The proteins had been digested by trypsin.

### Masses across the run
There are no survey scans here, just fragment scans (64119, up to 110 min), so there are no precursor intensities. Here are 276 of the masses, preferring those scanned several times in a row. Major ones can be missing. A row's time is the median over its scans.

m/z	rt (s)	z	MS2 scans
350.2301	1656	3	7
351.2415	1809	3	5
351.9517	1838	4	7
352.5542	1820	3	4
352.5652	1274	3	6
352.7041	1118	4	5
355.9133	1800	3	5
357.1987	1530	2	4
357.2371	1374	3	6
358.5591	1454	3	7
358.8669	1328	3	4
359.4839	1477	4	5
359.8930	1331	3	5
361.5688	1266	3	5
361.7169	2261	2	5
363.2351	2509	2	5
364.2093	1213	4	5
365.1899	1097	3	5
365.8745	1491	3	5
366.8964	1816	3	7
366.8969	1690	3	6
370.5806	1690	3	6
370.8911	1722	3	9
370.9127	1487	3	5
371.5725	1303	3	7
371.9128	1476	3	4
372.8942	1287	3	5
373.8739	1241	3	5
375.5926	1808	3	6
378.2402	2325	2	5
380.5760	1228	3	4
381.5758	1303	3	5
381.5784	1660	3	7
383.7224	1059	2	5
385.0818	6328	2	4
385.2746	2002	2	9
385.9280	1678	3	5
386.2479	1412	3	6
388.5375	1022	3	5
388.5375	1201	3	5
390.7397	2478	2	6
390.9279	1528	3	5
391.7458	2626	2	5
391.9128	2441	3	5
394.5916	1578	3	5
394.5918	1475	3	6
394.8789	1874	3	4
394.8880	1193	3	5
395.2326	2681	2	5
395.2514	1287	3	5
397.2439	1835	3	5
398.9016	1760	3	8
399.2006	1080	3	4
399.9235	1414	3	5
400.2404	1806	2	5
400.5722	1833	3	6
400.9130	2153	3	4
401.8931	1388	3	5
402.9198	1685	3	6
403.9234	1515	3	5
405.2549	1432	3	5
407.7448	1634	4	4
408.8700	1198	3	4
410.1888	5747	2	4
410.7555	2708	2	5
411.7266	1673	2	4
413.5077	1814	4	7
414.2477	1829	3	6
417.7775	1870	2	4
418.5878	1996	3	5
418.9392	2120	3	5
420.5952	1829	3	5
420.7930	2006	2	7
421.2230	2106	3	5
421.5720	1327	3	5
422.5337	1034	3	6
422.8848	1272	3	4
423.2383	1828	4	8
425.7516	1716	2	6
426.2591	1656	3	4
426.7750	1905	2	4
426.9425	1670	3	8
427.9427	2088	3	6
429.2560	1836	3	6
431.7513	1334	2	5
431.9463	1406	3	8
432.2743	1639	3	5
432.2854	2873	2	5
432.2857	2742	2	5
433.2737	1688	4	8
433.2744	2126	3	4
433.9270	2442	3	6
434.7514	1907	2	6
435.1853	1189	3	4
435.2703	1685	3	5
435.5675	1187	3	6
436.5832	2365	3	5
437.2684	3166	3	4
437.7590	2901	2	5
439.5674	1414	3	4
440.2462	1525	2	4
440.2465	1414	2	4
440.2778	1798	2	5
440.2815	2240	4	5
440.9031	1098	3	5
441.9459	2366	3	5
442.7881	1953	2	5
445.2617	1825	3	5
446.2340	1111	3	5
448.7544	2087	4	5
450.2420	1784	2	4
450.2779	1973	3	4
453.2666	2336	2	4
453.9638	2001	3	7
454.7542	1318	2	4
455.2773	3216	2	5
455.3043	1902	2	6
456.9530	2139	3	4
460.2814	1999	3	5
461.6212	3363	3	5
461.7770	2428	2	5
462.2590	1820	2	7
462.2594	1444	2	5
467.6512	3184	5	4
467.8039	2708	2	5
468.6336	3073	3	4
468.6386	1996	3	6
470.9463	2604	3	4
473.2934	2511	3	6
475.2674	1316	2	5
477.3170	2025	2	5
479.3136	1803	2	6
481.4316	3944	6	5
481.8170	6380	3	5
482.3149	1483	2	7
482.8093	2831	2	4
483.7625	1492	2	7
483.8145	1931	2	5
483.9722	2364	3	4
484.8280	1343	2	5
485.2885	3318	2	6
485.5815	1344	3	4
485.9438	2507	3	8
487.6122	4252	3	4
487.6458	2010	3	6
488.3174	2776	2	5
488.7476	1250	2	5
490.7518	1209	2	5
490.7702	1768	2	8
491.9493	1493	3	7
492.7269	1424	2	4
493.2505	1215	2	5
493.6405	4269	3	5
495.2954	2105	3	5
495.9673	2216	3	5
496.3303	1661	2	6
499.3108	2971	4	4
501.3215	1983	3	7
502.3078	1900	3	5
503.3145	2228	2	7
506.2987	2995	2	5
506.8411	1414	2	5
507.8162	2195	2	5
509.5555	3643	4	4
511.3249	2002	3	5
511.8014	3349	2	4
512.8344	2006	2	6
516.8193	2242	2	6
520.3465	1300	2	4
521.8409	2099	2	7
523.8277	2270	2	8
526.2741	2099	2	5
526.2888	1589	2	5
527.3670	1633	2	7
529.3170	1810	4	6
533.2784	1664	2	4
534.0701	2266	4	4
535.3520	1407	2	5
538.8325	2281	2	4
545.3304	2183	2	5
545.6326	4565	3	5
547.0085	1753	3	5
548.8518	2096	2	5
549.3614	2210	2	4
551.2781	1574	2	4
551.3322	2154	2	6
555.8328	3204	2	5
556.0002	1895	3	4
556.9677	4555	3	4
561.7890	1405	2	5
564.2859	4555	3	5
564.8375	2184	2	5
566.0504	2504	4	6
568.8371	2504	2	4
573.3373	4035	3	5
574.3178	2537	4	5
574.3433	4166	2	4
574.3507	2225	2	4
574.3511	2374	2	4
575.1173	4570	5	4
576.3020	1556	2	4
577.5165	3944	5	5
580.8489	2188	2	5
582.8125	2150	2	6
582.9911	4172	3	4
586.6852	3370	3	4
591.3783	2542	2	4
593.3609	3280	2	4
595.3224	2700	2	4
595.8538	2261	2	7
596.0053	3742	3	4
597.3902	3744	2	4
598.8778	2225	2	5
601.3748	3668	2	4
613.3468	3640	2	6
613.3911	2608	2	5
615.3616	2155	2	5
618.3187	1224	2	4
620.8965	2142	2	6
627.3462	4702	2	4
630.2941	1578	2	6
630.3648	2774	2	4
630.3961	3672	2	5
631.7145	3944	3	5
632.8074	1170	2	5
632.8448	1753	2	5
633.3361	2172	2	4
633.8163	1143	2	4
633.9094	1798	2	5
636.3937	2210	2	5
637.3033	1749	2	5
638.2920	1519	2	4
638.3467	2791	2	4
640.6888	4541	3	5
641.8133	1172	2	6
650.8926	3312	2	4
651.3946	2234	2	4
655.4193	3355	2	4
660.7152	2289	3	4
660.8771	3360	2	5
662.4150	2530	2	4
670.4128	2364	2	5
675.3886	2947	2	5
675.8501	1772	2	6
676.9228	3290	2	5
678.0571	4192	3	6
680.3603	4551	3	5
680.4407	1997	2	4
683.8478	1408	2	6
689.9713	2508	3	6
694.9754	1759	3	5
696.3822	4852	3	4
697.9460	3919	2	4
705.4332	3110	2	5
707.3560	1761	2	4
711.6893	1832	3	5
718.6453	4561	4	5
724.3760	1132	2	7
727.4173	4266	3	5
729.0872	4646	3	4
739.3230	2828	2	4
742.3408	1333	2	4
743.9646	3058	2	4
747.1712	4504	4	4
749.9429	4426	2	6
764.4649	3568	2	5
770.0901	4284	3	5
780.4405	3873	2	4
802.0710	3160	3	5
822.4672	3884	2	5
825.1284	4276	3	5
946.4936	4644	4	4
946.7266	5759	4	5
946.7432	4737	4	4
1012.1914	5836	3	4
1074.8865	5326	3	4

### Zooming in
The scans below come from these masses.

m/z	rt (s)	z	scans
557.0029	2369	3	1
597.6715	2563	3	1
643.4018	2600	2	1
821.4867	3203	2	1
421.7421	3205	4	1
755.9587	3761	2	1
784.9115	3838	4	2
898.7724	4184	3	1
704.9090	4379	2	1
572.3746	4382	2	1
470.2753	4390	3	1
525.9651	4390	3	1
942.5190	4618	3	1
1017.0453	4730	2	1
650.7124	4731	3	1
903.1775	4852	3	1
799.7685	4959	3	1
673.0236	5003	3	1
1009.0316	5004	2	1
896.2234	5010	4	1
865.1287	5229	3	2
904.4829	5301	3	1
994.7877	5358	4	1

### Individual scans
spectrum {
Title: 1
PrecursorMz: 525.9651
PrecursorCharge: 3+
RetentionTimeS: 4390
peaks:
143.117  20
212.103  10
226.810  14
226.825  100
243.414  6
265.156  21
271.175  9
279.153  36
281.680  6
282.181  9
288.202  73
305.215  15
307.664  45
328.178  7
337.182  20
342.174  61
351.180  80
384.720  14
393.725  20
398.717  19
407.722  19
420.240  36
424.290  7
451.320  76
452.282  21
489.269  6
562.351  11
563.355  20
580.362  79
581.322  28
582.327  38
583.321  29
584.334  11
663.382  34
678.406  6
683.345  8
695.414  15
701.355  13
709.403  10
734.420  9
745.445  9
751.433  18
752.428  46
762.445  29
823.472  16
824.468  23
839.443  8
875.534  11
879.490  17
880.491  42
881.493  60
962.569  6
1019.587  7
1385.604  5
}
Peak labels: 288.20 -> y2 | 663.38 -> y5 | 762.45 -> y6 | 875.53 -> y7 | 962.57 -> y8 | 1019.59 -> y9 | 420.24 -> b1 | 279.15 -> b2(2+) | 307.66 -> b3(2+) | 701.36 -> b4 | 351.18 -> b4(2+) | 407.72 -> b5(2+) | 271.18 -> y2-NH3 | 683.35 -> b4-H2O | 342.17 -> b4-H2O(2+) | 398.72 -> b5-H2O(2+) | 489.27 -> FIDL internal | 305.22 -> cleaved tag
Rank 1: [TMTpro]-DHGSLVFIDLR [99%]

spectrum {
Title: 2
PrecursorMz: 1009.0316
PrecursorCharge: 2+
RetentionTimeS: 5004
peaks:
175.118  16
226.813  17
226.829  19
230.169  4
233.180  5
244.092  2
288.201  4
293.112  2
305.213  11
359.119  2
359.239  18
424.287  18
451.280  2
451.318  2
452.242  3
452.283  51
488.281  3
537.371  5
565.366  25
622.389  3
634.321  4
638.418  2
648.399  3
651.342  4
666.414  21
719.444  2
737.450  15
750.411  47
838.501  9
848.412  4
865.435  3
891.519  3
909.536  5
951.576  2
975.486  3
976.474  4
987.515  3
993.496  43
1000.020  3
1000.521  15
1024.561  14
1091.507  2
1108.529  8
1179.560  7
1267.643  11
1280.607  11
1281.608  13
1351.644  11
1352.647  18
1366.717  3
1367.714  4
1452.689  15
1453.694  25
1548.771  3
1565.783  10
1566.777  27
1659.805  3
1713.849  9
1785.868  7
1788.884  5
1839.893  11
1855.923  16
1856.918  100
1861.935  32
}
Peak labels: 175.12 -> y1 | 288.20 -> y2 | 359.24 -> y3 | 488.28 -> y4 | 651.34 -> y5 | 750.41 -> y6 | 865.44 -> y7 | 993.50 -> y8 | 1108.53 -> y9 | 1179.56 -> y10 | 1280.61 -> y11 | 1351.64 -> y12 | 1452.69 -> y13 | 1565.78 -> y14 | 452.28 -> b1 | 565.37 -> b2 | 666.41 -> b3 | 737.45 -> b4 | 838.50 -> b5 | 909.54 -> b6 | 1024.56 -> b7 | 1267.64 -> b9 | 1366.72 -> b10 | 634.32 -> y5-NH3 | 848.41 -> y7-NH3 | 975.49 -> y8-H2O | 976.47 -> y8-NH3 | 1091.51 -> y9-NH3 | 648.40 -> b3-H2O | 719.44 -> b4-H2O | 891.52 -> b6-H2O | 424.29 -> a1 | 537.37 -> a2 | 638.42 -> a3 | 1000.02 -> precursor-H2O(2+) | 1000.52 -> precursor-NH3(2+) | 244.09 -> DQ internal | 293.11 -> YE internal | 359.12 -> DQD internal | 305.21 -> cleaved tag | 1281.61 -> y11 M+1 | 1367.71 -> b10 M+1 | 1453.69 -> y13 M+1
Rank 1: [TMTpro]-FLTATADQDVYEALR [99%]

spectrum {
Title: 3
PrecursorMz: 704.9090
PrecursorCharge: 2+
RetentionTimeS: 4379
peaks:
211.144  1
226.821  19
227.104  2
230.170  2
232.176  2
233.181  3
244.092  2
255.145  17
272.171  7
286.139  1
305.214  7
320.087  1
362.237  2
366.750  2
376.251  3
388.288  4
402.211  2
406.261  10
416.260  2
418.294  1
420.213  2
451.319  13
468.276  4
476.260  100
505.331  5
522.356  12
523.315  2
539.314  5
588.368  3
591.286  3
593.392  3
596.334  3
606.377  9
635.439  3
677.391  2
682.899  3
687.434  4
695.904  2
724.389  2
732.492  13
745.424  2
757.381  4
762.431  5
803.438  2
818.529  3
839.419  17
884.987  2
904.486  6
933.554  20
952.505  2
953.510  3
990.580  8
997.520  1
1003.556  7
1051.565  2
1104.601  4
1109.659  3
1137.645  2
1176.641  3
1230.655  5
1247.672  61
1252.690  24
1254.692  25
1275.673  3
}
Peak labels: 272.17 -> y2 | 476.26 -> y4 | 591.29 -> y5 | 803.44 -> y7 | 904.49 -> y8 | 1003.56 -> y9 | 406.26 -> b1 | 505.33 -> b2 | 606.38 -> b3 | 818.53 -> b5 | 933.55 -> b6 | 990.58 -> b7 | 1137.65 -> b8 | 255.15 -> y2-NH3 | 402.21 -> y3-NH3 | 588.37 -> b3-H2O | 687.43 -> b4-H2O | 695.90 -> precursor-H2O(2+) | 286.14 -> LDG internal | 305.21 -> cleaved tag
Rank 1: [TMTpro]-TVTVLDGFPR [99%]

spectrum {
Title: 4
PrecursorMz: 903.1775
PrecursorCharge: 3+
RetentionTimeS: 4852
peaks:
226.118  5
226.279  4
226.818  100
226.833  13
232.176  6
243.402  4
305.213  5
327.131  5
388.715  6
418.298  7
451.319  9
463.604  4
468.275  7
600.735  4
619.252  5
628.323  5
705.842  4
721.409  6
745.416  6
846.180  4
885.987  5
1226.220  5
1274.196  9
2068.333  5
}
Peak labels: nothing assigned
Rank 1: unknown

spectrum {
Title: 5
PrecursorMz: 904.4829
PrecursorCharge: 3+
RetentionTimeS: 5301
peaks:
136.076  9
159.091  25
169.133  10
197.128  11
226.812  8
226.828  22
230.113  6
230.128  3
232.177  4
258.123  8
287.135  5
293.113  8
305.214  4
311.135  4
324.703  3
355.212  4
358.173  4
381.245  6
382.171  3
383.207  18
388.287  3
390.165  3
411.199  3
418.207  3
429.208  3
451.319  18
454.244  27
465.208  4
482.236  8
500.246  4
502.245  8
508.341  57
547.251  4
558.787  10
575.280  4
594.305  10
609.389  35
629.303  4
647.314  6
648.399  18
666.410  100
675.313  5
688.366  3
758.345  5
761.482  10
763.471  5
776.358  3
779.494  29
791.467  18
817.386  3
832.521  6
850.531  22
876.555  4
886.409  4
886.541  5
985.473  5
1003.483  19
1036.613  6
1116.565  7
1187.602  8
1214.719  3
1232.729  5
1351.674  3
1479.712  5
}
Peak labels: 451.32 -> y1 | 508.34 -> y2 | 609.39 -> y3 | 666.41 -> y4 | 779.49 -> y5 | 850.53 -> y6 | 1036.61 -> y7 | 1232.73 -> y9 | 230.11 -> b2 | 287.14 -> b3 | 358.17 -> b4 | 429.21 -> b5 | 500.25 -> b6 | 647.31 -> b7 | 776.36 -> b8 | 1003.48 -> b11 | 1116.57 -> b12 | 1187.60 -> b13 | 1479.71 -> b15 | 648.40 -> y4-H2O | 324.70 -> y4-H2O(2+) | 761.48 -> y5-H2O | 381.25 -> y5-H2O(2+) | 832.52 -> y6-H2O | 1214.72 -> y9-H2O | 411.20 -> b5-H2O | 482.24 -> b6-H2O | 629.30 -> b7-H2O | 758.35 -> b8-H2O | 886.41 -> b10-H2O | 985.47 -> b11-H2O | 169.13 -> PV-CO internal | 197.13 -> PV internal | 230.13 -> WA-CO internal | 258.12 -> WA internal | 293.11 -> YE internal | 383.21 -> PVW internal | 390.17 -> YEP internal | 454.24 -> PVWA internal | 136.08 -> imm Y | 159.09 -> imm W | 305.21 -> cleaved tag
Rank 1: TQGAAAFEGAVIAYEPVWAIGTGK[TMTpro] [99%]

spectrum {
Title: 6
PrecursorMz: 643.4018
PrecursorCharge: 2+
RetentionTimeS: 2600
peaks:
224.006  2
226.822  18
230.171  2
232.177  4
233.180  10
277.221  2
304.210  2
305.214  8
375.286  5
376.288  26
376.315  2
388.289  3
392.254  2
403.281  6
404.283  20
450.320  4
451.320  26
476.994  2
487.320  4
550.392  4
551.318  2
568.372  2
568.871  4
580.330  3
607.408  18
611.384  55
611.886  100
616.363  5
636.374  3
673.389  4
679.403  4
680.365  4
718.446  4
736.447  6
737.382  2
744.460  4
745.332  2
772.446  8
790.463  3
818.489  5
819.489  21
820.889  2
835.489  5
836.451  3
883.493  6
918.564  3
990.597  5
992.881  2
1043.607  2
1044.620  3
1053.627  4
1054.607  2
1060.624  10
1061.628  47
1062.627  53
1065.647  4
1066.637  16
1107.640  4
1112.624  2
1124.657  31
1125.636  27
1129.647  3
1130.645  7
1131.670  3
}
Peak labels: 451.32 -> y1 | 550.39 -> y2 | 607.41 -> y3 | 392.25 -> b1 | 580.33 -> b3 | 679.40 -> b4 | 835.49 -> b6 | 305.21 -> cleaved tag
Rank 1: [TMTpro]-STSVGVK[TMTpro] [45%]; alternatively another sequence or form [55%]

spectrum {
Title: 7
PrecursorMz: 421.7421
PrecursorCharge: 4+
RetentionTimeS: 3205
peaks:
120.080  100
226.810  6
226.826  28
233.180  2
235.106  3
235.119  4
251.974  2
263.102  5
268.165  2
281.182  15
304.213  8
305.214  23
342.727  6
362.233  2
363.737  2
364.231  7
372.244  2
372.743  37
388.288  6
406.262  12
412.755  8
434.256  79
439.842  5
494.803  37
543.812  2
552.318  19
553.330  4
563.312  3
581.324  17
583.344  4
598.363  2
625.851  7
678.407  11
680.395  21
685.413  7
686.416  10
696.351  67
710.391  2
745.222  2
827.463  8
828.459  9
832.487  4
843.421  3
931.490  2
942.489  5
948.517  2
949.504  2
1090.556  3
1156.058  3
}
Peak labels: 304.21 -> y2(2+) | 372.74 -> y3(2+) | 281.18 -> y4(3+) | 494.80 -> y5(2+) | 552.32 -> y6(2+) | 625.85 -> y7(2+) | 434.26 -> b1 | 581.32 -> b2 | 696.35 -> b3 | 843.42 -> b4 | 364.23 -> y3-NH3(2+) | 412.76 -> y4-NH3(2+) | 563.31 -> b2-H2O | 406.26 -> a1 | 553.33 -> a2 | 235.11 -> FD-CO internal | 235.12 -> PH internal | 263.10 -> FD internal | 120.08 -> imm F | 305.21 -> cleaved tag
Rank 1: [TMTpro]-EFDFPHK[TMTpro]R [99%]

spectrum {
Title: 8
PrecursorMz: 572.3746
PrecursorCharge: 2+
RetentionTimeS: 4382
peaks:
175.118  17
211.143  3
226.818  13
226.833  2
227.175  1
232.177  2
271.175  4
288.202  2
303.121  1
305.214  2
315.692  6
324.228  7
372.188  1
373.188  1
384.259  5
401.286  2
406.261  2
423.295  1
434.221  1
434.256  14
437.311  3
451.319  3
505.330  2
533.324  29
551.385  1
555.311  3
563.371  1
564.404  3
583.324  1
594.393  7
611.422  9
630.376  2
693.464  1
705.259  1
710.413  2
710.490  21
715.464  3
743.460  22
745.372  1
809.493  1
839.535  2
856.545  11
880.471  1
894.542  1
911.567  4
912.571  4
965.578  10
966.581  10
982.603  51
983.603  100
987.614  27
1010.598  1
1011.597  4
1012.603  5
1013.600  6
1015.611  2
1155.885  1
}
Peak labels: 175.12 -> y1 | 288.20 -> y2 | 401.29 -> y3 | 611.42 -> y5 | 710.49 -> y6 | 434.26 -> b1 | 533.32 -> b2 | 630.38 -> b3 | 743.46 -> b4 | 856.55 -> b5 | 271.18 -> y2-NH3 | 384.26 -> y3-NH3 | 594.39 -> y5-NH3 | 693.46 -> y6-NH3 | 406.26 -> a1 | 505.33 -> a2 | 715.46 -> a4 | 563.37 -> precursor-H2O(2+) | 324.23 -> PIL internal | 423.30 -> VPIL internal | 437.31 -> PILL internal | 305.21 -> cleaved tag
Rank 1: [TMTpro]-EVPILLR [75%]; alternatively [TMTpro]-EVPIILR [20%]
The sequence fits with Ile and with Leu.

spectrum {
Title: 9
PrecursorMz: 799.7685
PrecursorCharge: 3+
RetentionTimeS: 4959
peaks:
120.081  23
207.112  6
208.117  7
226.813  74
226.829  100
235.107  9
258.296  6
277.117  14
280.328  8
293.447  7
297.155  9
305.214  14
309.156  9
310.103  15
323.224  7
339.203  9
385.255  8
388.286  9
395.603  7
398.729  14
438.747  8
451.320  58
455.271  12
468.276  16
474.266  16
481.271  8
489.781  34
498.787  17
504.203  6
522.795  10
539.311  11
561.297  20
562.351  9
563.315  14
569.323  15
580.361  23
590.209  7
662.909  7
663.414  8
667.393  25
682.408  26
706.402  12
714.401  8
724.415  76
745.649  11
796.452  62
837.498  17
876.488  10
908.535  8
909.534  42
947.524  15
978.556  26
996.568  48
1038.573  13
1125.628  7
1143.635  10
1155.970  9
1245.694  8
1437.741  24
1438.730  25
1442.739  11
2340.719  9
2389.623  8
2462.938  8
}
Peak labels: 451.32 -> y1 | 580.36 -> y2 | 667.39 -> y3 | 724.42 -> y4 | 837.50 -> y5 | 908.54 -> y6 | 468.28 -> b1 | 569.32 -> b2 | 682.41 -> b3 | 796.45 -> b4 | 909.53 -> b5 | 996.57 -> b6 | 1143.64 -> b7 | 562.35 -> y2-H2O | 706.40 -> y4-H2O | 978.56 -> b6-H2O | 1125.63 -> b7-H2O | 207.11 -> SF-CO internal | 235.11 -> SF internal | 277.12 -> FE internal | 120.08 -> imm F | 305.21 -> cleaved tag
Rank 1: [TMTpro]-YTLNISFEESALGSEK[TMTpro] with an M+1 precursor [99%]

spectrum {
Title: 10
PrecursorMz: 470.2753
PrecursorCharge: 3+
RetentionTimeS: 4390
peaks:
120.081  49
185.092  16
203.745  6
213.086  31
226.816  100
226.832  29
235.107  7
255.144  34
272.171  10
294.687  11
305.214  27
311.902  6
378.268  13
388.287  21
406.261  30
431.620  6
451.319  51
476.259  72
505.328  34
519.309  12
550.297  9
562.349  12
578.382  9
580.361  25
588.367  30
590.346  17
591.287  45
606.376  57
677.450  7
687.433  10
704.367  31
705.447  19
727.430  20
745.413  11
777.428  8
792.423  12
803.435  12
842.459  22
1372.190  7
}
The same neutral mass as scan 3, in a different charge state and at about the same time. Shared peaks include scan 3's b1, b2, b3, y2, y4, y5 and y7.
Peak labels: 272.17 -> y2 | 476.26 -> y4 | 591.29 -> y5 | 704.37 -> y6 | 803.44 -> y7 | 406.26 -> b1 | 505.33 -> b2 | 606.38 -> b3 | 705.45 -> b4 | 255.14 -> y2-NH3 | 588.37 -> b3-H2O | 687.43 -> b4-H2O | 378.27 -> a1 | 578.38 -> a3 | 677.45 -> a4 | 120.08 -> imm F | 305.21 -> cleaved tag
Rank 1: [TMTpro]-TVTVLDGFPR [99%]

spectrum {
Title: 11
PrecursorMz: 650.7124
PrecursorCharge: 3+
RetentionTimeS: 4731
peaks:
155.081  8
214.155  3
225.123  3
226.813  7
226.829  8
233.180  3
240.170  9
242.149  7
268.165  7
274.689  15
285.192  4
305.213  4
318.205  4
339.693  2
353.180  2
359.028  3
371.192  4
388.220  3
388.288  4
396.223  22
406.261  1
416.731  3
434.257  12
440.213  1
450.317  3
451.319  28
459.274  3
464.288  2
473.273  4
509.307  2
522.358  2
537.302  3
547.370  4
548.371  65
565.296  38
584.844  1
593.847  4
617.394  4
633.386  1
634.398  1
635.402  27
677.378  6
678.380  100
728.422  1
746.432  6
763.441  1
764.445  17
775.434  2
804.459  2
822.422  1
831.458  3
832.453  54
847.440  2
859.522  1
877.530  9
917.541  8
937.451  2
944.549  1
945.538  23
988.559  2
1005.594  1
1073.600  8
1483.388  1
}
Peak labels: 451.32 -> y1 | 548.37 -> y2 | 274.69 -> y2(2+) | 635.40 -> y3 | 318.21 -> y3(2+) | 764.45 -> y4 | 877.53 -> y5 | 1005.59 -> y6 | 434.26 -> b1 | 565.30 -> b2 | 678.38 -> b3 | 775.43 -> b4 | 832.45 -> b5 | 945.54 -> b6 | 1073.60 -> b7 | 617.39 -> y3-H2O | 746.43 -> y4-H2O | 859.52 -> y5-H2O | 988.56 -> y6-NH3 | 406.26 -> a1 | 537.30 -> a2 | 804.46 -> a5 | 917.54 -> a6 | 155.08 -> PG internal | 214.16 -> IQ-CO internal | 242.15 -> IQ internal | 268.17 -> LPG internal | 353.18 -> QLE-H2O internal | 371.19 -> QLE internal | 396.22 -> PGIQ internal | 509.31 -> PGIQL internal | 305.21 -> cleaved tag
Rank 1: [TMTpro]-EMLPGIQLESPK[TMTpro] [99%]

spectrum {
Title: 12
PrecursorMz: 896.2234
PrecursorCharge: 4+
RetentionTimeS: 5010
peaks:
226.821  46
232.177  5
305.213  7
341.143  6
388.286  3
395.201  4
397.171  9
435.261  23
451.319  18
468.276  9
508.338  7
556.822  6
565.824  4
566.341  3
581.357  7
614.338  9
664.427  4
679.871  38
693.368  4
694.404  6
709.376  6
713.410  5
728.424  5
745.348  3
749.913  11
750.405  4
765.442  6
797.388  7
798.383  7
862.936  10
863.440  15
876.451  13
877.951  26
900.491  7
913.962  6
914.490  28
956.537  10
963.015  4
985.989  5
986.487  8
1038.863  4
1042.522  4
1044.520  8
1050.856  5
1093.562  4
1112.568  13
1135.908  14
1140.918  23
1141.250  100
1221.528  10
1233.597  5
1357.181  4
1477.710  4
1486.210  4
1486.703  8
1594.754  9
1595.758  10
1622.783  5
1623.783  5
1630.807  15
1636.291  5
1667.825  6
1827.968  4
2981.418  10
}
Peak labels: 451.32 -> y1 | 566.34 -> y2 | 713.41 -> y3 | 435.26 -> y4(2+) | 679.87 -> y8(2+) | 877.95 -> y12(2+) | 985.99 -> y14(2+) | 1042.52 -> y15(2+) | 1038.86 -> y24(3+) | 468.28 -> b1 | 581.36 -> b2 | 728.42 -> b3 | 956.54 -> b5 | 556.82 -> b6(2+) | 614.34 -> b7(2+) | 693.37 -> b9(2+) | 749.91 -> b10(2+) | 1827.97 -> b13 | 914.49 -> b13(2+) | 963.02 -> b14(2+) | 1112.57 -> b17(2+) | 1357.18 -> b21(2+) | 1044.52 -> b24(3+) | 397.17 -> PPSD internal | 305.21 -> cleaved tag | 986.49 -> y14(2+) M+1
Rank 1: [TMTpro]-YLFIDRDGTLISEPPSDFQVDRFDK[TMTpro] [99%]

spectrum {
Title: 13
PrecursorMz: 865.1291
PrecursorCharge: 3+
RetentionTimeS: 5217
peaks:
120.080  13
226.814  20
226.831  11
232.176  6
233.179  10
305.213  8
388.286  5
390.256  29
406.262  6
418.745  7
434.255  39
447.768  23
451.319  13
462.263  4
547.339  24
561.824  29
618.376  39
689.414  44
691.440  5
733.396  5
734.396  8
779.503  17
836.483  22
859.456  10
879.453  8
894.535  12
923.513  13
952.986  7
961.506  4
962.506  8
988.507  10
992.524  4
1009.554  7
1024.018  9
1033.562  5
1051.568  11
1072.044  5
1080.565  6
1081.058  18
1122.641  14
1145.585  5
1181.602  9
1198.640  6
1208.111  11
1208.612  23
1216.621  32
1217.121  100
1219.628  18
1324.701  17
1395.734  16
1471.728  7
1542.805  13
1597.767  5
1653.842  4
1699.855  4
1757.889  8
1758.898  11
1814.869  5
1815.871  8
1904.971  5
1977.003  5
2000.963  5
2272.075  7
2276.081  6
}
Peak labels: 451.32 -> y1 | 779.50 -> y4 | 390.26 -> y4(2+) | 894.54 -> y5 | 447.77 -> y5(2+) | 1009.55 -> y6 | 1122.64 -> y7 | 561.82 -> y7(2+) | 1324.70 -> y9 | 1395.73 -> y10 | 1542.81 -> y11 | 1757.89 -> y13 | 879.45 -> y13(2+) | 1904.97 -> y14 | 952.99 -> y14(2+) | 988.51 -> y15(2+) | 1024.02 -> y16(2+) | 1080.57 -> y17(2+) | 434.26 -> b1 | 547.34 -> b2 | 618.38 -> b3 | 689.41 -> b4 | 836.48 -> b5 | 923.51 -> b6 | 1051.57 -> b7 | 1198.64 -> b8 | 1471.73 -> b11 | 1699.86 -> b13 | 1814.87 -> b14 | 691.44 -> y3-NH3 | 992.52 -> y6-NH3 | 1653.84 -> y12-NH3 | 1033.56 -> b7-H2O | 406.26 -> a1 | 859.46 -> precursor-NH3(3+) | 120.08 -> imm F | 305.21 -> cleaved tag | 1758.90 -> y13 M+1 | 1815.87 -> b14 M+1
Rank 1: [TMTpro]-ELAAFSQFASDLDDATRK[TMTpro] [99%]

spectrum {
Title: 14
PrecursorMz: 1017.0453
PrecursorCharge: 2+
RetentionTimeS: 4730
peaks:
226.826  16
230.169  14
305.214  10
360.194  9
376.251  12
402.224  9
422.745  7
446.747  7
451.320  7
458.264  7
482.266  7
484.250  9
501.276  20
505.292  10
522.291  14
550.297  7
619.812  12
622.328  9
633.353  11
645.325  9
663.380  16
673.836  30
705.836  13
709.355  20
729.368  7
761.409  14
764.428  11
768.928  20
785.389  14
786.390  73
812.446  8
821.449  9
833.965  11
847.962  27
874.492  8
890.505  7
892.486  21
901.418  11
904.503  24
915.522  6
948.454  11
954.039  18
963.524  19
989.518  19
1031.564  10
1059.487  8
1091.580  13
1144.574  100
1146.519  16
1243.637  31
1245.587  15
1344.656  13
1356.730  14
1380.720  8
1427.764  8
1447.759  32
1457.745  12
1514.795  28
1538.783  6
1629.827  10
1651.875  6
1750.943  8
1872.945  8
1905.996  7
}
Peak labels: 451.32 -> y1 | 1243.64 -> y8 | 622.33 -> y8(2+) | 1356.73 -> y9 | 1427.76 -> y10 | 376.25 -> b1 | 505.29 -> b2 | 305.21 -> cleaved tag
Rank 1: [TMTpro]-AETALDNIFMGDK[TMTpro] [50%]; alternatively another sequence or form [50%]
Probably co-isolated: [TMTpro]-NMITGAAQM[Oxidation]DGAILVVSSADGPMPQTR, 3+, precursor 1017.85. Ions: 550.30 -> b2 | 663.38 -> b3 | 764.43 -> b4 | 821.45 -> b5 | 892.49 -> b6 | 901.42 -> y8 | 963.52 -> b7 | 1059.49 -> y10 | 1146.52 -> y11 | 1245.59 -> y12 | 1344.66 -> y13 | 1457.75 -> y14

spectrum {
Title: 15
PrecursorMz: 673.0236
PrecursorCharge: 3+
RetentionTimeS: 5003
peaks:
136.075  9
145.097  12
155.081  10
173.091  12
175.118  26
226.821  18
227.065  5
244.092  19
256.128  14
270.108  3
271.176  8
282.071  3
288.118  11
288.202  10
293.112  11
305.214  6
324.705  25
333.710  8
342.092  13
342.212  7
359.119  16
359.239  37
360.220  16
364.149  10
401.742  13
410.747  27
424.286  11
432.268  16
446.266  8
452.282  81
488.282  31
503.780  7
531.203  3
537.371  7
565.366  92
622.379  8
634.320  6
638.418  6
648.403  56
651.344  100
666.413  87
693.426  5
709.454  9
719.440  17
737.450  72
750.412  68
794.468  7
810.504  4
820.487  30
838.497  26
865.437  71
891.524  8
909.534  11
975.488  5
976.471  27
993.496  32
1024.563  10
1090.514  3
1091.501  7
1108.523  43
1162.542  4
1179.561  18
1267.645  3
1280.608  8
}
Same neutral mass as scan 2, at another charge and at about the same time. The peaks in common include scan 2's y4, y5, y6, y7, y8, y9, y10 and y11.
Peak labels: 175.12 -> y1 | 288.20 -> y2 | 359.24 -> y3 | 488.28 -> y4 | 651.34 -> y5 | 750.41 -> y6 | 865.44 -> y7 | 993.50 -> y8 | 1108.52 -> y9 | 1179.56 -> y10 | 1280.61 -> y11 | 452.28 -> b1 | 565.37 -> b2 | 666.41 -> b3 | 737.45 -> b4 | 838.50 -> b5 | 909.53 -> b6 | 1024.56 -> b7 | 1267.65 -> b9 | 271.18 -> y2-NH3 | 342.21 -> y3-NH3 | 634.32 -> y5-NH3 | 975.49 -> y8-H2O | 976.47 -> y8-NH3 | 1090.51 -> y9-H2O | 1091.50 -> y9-NH3 | 1162.54 -> y10-NH3 | 648.40 -> b3-H2O | 719.44 -> b4-H2O | 820.49 -> b5-H2O | 891.52 -> b6-H2O | 424.29 -> a1 | 537.37 -> a2 | 638.42 -> a3 | 709.45 -> a4 | 810.50 -> a5 | 145.10 -> TA-CO internal | 155.08 -> TA-H2O internal | 173.09 -> TA internal | 244.09 -> DQ internal | 270.11 -> TAD-H2O internal | 288.12 -> TAD internal | 293.11 -> YE internal | 359.12 -> DQD internal | 364.15 -> YEA internal | 136.08 -> imm Y | 305.21 -> cleaved tag
Rank 1: [TMTpro]-FLTATADQDVYEALR [99%]

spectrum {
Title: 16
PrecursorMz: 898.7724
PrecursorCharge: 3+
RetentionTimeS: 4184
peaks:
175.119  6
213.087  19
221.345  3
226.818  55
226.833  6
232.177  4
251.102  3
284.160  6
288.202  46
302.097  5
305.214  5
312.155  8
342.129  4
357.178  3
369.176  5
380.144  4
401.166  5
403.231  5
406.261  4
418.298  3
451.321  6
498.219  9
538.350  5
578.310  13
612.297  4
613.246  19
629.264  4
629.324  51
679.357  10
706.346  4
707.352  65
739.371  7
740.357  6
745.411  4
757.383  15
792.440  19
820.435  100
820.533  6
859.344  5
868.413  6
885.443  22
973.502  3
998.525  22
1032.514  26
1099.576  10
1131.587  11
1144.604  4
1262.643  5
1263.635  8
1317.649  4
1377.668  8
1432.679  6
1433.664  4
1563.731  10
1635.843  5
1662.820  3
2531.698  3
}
Peak labels: 175.12 -> y1 | 288.20 -> y2 | 403.23 -> y3 | 629.32 -> y5 | 757.38 -> y6 | 885.44 -> y7 | 998.53 -> y8 | 1099.58 -> y9 | 1262.64 -> y10 | 1377.67 -> y11 | 1563.73 -> y13 | 406.26 -> b1 | 578.31 -> b3 | 707.35 -> b4 | 820.44 -> b5 | 1032.51 -> b7 | 1131.59 -> b8 | 1317.65 -> b10 | 1432.68 -> b11 | 612.30 -> y5-NH3 | 739.37 -> y6-H2O | 740.36 -> y6-NH3 | 868.41 -> y7-NH3 | 679.36 -> a4 | 792.44 -> a5 | 213.09 -> PD internal | 302.10 -> GDE internal | 312.16 -> PDV internal | 342.13 -> PED internal | 369.18 -> PDVG internal | 380.14 -> DYT internal | 401.17 -> DVGE internal | 498.22 -> PDVGE internal | 613.25 -> PDVGED internal | 305.21 -> cleaved tag | 1263.64 -> y10 M+1
Rank 1: [TMTpro]-TGDEIPDVGEDYTLQQPEDIR [99%]

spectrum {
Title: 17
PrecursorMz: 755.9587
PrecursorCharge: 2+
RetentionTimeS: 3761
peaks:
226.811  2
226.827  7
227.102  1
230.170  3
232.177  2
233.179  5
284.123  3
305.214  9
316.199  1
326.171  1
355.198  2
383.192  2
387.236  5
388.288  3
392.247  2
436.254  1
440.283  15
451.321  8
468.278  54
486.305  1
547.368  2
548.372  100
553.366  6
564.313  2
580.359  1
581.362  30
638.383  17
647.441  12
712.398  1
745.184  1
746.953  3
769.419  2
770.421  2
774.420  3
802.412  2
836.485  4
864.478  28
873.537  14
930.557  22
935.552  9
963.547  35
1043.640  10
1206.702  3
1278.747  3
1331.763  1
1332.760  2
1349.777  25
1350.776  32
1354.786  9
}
Peak labels: 451.32 -> y1 | 548.37 -> y2 | 647.44 -> y3 | 873.54 -> y5 | 930.56 -> y6 | 1043.64 -> y7 | 468.28 -> b1 | 581.36 -> b2 | 638.38 -> b3 | 864.48 -> b5 | 963.55 -> b6 | 440.28 -> a1 | 553.37 -> a2 | 836.49 -> a5 | 935.55 -> a6 | 746.95 -> precursor-H2O(2+) | 227.10 -> PE internal | 284.12 -> GPE internal | 326.17 -> PEV internal | 383.19 -> GPEV internal | 305.21 -> cleaved tag
Rank 1: [TMTpro]-YIGPEVPK[TMTpro] [98%]

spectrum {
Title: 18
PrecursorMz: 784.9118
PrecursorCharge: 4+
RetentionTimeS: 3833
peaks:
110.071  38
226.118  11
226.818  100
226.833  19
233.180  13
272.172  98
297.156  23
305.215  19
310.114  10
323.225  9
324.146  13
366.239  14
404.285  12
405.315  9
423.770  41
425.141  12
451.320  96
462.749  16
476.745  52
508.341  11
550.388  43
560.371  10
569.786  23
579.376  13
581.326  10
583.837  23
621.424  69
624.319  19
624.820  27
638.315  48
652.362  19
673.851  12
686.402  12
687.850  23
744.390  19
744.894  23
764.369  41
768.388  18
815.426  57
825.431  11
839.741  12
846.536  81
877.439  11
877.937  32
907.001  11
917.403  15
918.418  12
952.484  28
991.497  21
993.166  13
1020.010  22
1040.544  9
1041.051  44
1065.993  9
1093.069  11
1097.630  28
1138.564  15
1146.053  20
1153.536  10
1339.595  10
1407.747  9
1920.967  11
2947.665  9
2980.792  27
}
Peak labels: 451.32 -> y1 | 550.39 -> y2 | 621.42 -> y3 | 846.54 -> y5 | 423.77 -> y5(2+) | 825.43 -> y12(2+) | 1093.07 -> y16(2+) | 581.33 -> b2 | 652.36 -> b3 | 815.43 -> b4 | 952.48 -> b5 | 476.75 -> b5(2+) | 1138.56 -> b6 | 569.79 -> b6(2+) | 638.32 -> b7(2+) | 687.85 -> b8(2+) | 744.39 -> b9(2+) | 877.44 -> b11(2+) | 991.50 -> b13(2+) | 1020.01 -> b14(2+) | 1146.05 -> b16(2+) | 764.37 -> b16(3+) | 226.12 -> PQ internal | 297.16 -> PQA internal | 310.11 -> DGH internal | 324.15 -> HW internal | 425.14 -> DGHD internal | 110.07 -> imm H | 305.22 -> cleaved tag | 744.89 -> b9(2+) M+1
Rank 1: [TMTpro]-FEAYHWHVIHEIDGHDPQAVK[TMTpro] [99%]

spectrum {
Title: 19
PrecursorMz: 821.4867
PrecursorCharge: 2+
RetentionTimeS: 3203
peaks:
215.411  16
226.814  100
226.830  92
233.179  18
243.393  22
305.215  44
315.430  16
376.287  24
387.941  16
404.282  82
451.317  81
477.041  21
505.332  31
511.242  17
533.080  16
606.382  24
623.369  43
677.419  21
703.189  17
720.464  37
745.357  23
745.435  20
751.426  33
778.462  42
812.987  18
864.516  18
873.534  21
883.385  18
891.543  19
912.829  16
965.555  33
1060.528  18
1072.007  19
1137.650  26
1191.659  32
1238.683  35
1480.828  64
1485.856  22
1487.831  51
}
Peak labels: 451.32 -> y1 | 623.37 -> y3 | 751.43 -> y4 | 864.52 -> y5 | 965.56 -> y6 | 1137.65 -> y8 | 1238.68 -> y9 | 404.28 -> b1 | 505.33 -> b2 | 606.38 -> b3 | 677.42 -> b4 | 778.46 -> b5 | 891.54 -> b6 | 1191.66 -> b9 | 873.53 -> b6-H2O | 376.29 -> a1 | 812.99 -> precursor-NH3(2+) | 305.22 -> cleaved tag
Rank 1: [TMTpro]-VTTATLQGDK[TMTpro] [99%]

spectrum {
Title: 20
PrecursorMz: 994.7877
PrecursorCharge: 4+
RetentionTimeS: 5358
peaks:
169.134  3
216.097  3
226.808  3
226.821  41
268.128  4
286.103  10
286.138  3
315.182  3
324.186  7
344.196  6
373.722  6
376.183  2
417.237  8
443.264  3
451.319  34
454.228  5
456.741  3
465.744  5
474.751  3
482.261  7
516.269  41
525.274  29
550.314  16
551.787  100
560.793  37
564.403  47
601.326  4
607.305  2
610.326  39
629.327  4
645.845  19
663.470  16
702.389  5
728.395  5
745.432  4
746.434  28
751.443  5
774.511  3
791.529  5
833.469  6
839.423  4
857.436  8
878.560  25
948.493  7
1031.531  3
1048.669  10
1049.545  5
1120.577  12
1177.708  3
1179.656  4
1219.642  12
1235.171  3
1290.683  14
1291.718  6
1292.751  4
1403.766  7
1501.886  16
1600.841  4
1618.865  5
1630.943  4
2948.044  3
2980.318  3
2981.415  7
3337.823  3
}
Peak labels: 451.32 -> y1 | 564.40 -> y2 | 663.47 -> y3 | 791.53 -> y4 | 878.56 -> y5 | 1048.67 -> y7 | 1177.71 -> y8 | 1501.89 -> y11 | 751.44 -> y11(2+) | 1630.94 -> y12 | 1179.66 -> y19(2+) | 550.31 -> b3 | 746.43 -> b5 | 833.47 -> b6 | 948.49 -> b7 | 1049.55 -> b8 | 1120.58 -> b9 | 1219.64 -> b10 | 1290.68 -> b11 | 1403.77 -> b12 | 1618.87 -> b14 | 1235.17 -> y20-NH3(2+) | 1031.53 -> b8-H2O | 1600.84 -> b14-H2O | 268.13 -> TSP-H2O internal | 286.14 -> TSP internal | 344.20 -> PVF internal | 376.18 -> FVE internal | 443.26 -> PVFV internal | 454.23 -> EPLN internal | 482.26 -> PTSPV internal | 629.33 -> PTSPVF internal
Rank 1: [TMTpro]-GTSPVSDTAVAISQPTSPVFVEPLNEGISQVLK[TMTpro] [90%]

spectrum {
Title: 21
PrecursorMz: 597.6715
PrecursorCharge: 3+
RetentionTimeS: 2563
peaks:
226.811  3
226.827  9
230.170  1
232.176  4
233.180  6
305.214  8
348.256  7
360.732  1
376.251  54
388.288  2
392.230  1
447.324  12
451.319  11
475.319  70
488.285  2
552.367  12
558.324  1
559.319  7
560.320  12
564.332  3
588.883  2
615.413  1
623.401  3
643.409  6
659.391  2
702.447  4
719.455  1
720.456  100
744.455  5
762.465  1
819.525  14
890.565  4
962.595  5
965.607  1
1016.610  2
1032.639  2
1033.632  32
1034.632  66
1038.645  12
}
Peak labels: nothing assigned
Rank 1: no peptide assigned

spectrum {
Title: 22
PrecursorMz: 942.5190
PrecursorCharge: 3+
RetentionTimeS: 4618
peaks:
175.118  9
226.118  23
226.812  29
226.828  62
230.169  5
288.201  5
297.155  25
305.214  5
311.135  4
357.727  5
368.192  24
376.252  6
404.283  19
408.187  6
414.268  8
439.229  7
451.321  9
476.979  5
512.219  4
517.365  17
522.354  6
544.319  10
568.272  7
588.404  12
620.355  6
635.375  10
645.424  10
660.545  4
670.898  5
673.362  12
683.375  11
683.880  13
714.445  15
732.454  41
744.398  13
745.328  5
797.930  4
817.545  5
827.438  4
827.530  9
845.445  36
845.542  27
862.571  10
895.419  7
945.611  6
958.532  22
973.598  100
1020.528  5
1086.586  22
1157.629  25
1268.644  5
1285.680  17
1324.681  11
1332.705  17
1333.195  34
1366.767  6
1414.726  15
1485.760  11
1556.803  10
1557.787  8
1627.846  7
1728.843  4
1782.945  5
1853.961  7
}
Peak labels: 175.12 -> y1 | 288.20 -> y2 | 544.32 -> y4 | 673.36 -> y5 | 744.40 -> y6 | 845.45 -> y7 | 958.53 -> y8 | 1086.59 -> y9 | 1157.63 -> y10 | 1285.68 -> y11 | 1414.73 -> y12 | 1485.76 -> y13 | 1556.80 -> y14 | 1627.85 -> y15 | 404.28 -> b1 | 517.37 -> b2 | 588.40 -> b3 | 645.42 -> b4 | 732.45 -> b5 | 845.54 -> b6 | 973.60 -> b7 | 827.44 -> y7-H2O | 1268.64 -> y11-NH3 | 714.45 -> b5-H2O | 827.53 -> b6-H2O | 817.55 -> a6 | 226.12 -> QP internal | 297.16 -> PQA internal | 368.19 -> PQAA internal | 439.23 -> PQAAA internal | 568.27 -> PQAAAE internal | 305.21 -> cleaved tag
Rank 1: [TMTpro]-VLAGSLQPQAAAEQAQITAEQQIR [99%]

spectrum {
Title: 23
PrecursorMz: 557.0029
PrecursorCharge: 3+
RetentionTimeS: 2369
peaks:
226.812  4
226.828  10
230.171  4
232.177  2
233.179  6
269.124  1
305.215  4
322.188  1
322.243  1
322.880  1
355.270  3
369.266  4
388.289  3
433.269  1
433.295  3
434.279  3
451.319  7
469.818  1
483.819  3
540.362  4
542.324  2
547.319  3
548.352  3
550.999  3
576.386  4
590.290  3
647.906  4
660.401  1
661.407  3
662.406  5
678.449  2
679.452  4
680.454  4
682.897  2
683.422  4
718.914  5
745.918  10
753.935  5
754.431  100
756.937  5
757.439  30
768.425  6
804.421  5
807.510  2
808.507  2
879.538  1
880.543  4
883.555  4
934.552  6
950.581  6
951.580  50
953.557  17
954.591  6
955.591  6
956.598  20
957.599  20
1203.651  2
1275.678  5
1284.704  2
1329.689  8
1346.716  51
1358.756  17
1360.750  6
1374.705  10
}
Peak labels: 590.29 -> y5 | 804.42 -> y7 | 369.27 -> b1(2+) | 433.30 -> b2(2+) | 483.82 -> b3(2+) | 540.36 -> b4(2+) | 647.91 -> b6(2+) | 683.42 -> b7(2+) | 551.00 -> precursor-H2O(3+) | 305.22 -> cleaved tag
Rank 1: [TMTpro]-K[TMTpro]QTLTNAER [90%]

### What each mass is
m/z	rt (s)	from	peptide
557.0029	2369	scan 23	[TMTpro]-K[TMTpro]QTLTNAER
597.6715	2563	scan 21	unknown
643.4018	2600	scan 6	[TMTpro]-STSVGVK[TMTpro] (only a guess)
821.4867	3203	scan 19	[TMTpro]-VTTATLQGDK[TMTpro]
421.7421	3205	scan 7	[TMTpro]-EFDFPHK[TMTpro]R
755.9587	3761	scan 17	[TMTpro]-YIGPEVPK[TMTpro]
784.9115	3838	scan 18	[TMTpro]-FEAYHWHVIHEIDGHDPQAVK[TMTpro]
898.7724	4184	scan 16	[TMTpro]-TGDEIPDVGEDYTLQQPEDIR
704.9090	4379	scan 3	[TMTpro]-TVTVLDGFPR
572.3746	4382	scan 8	[TMTpro]-EVPILLR (I or L uncertain)
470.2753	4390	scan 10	[TMTpro]-TVTVLDGFPR
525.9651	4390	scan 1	[TMTpro]-DHGSLVFIDLR
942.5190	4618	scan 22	[TMTpro]-VLAGSLQPQAAAEQAQITAEQQIR
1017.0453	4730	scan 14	[TMTpro]-AETALDNIFMGDK[TMTpro] (only a guess)
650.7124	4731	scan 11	[TMTpro]-EMLPGIQLESPK[TMTpro]
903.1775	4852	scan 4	unknown
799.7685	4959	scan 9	[TMTpro]-YTLNISFEESALGSEK[TMTpro] with an M+1 precursor
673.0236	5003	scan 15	[TMTpro]-FLTATADQDVYEALR
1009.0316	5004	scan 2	[TMTpro]-FLTATADQDVYEALR
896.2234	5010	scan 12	[TMTpro]-YLFIDRDGTLISEPPSDFQVDRFDK[TMTpro]
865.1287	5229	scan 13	[TMTpro]-ELAAFSQFASDLDDATRK[TMTpro]
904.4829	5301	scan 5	TQGAAAFEGAVIAYEPVWAIGTGK[TMTpro]
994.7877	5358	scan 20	[TMTpro]-GTSPVSDTAVAISQPTSPVFVEPLNEGISQVLK[TMTpro]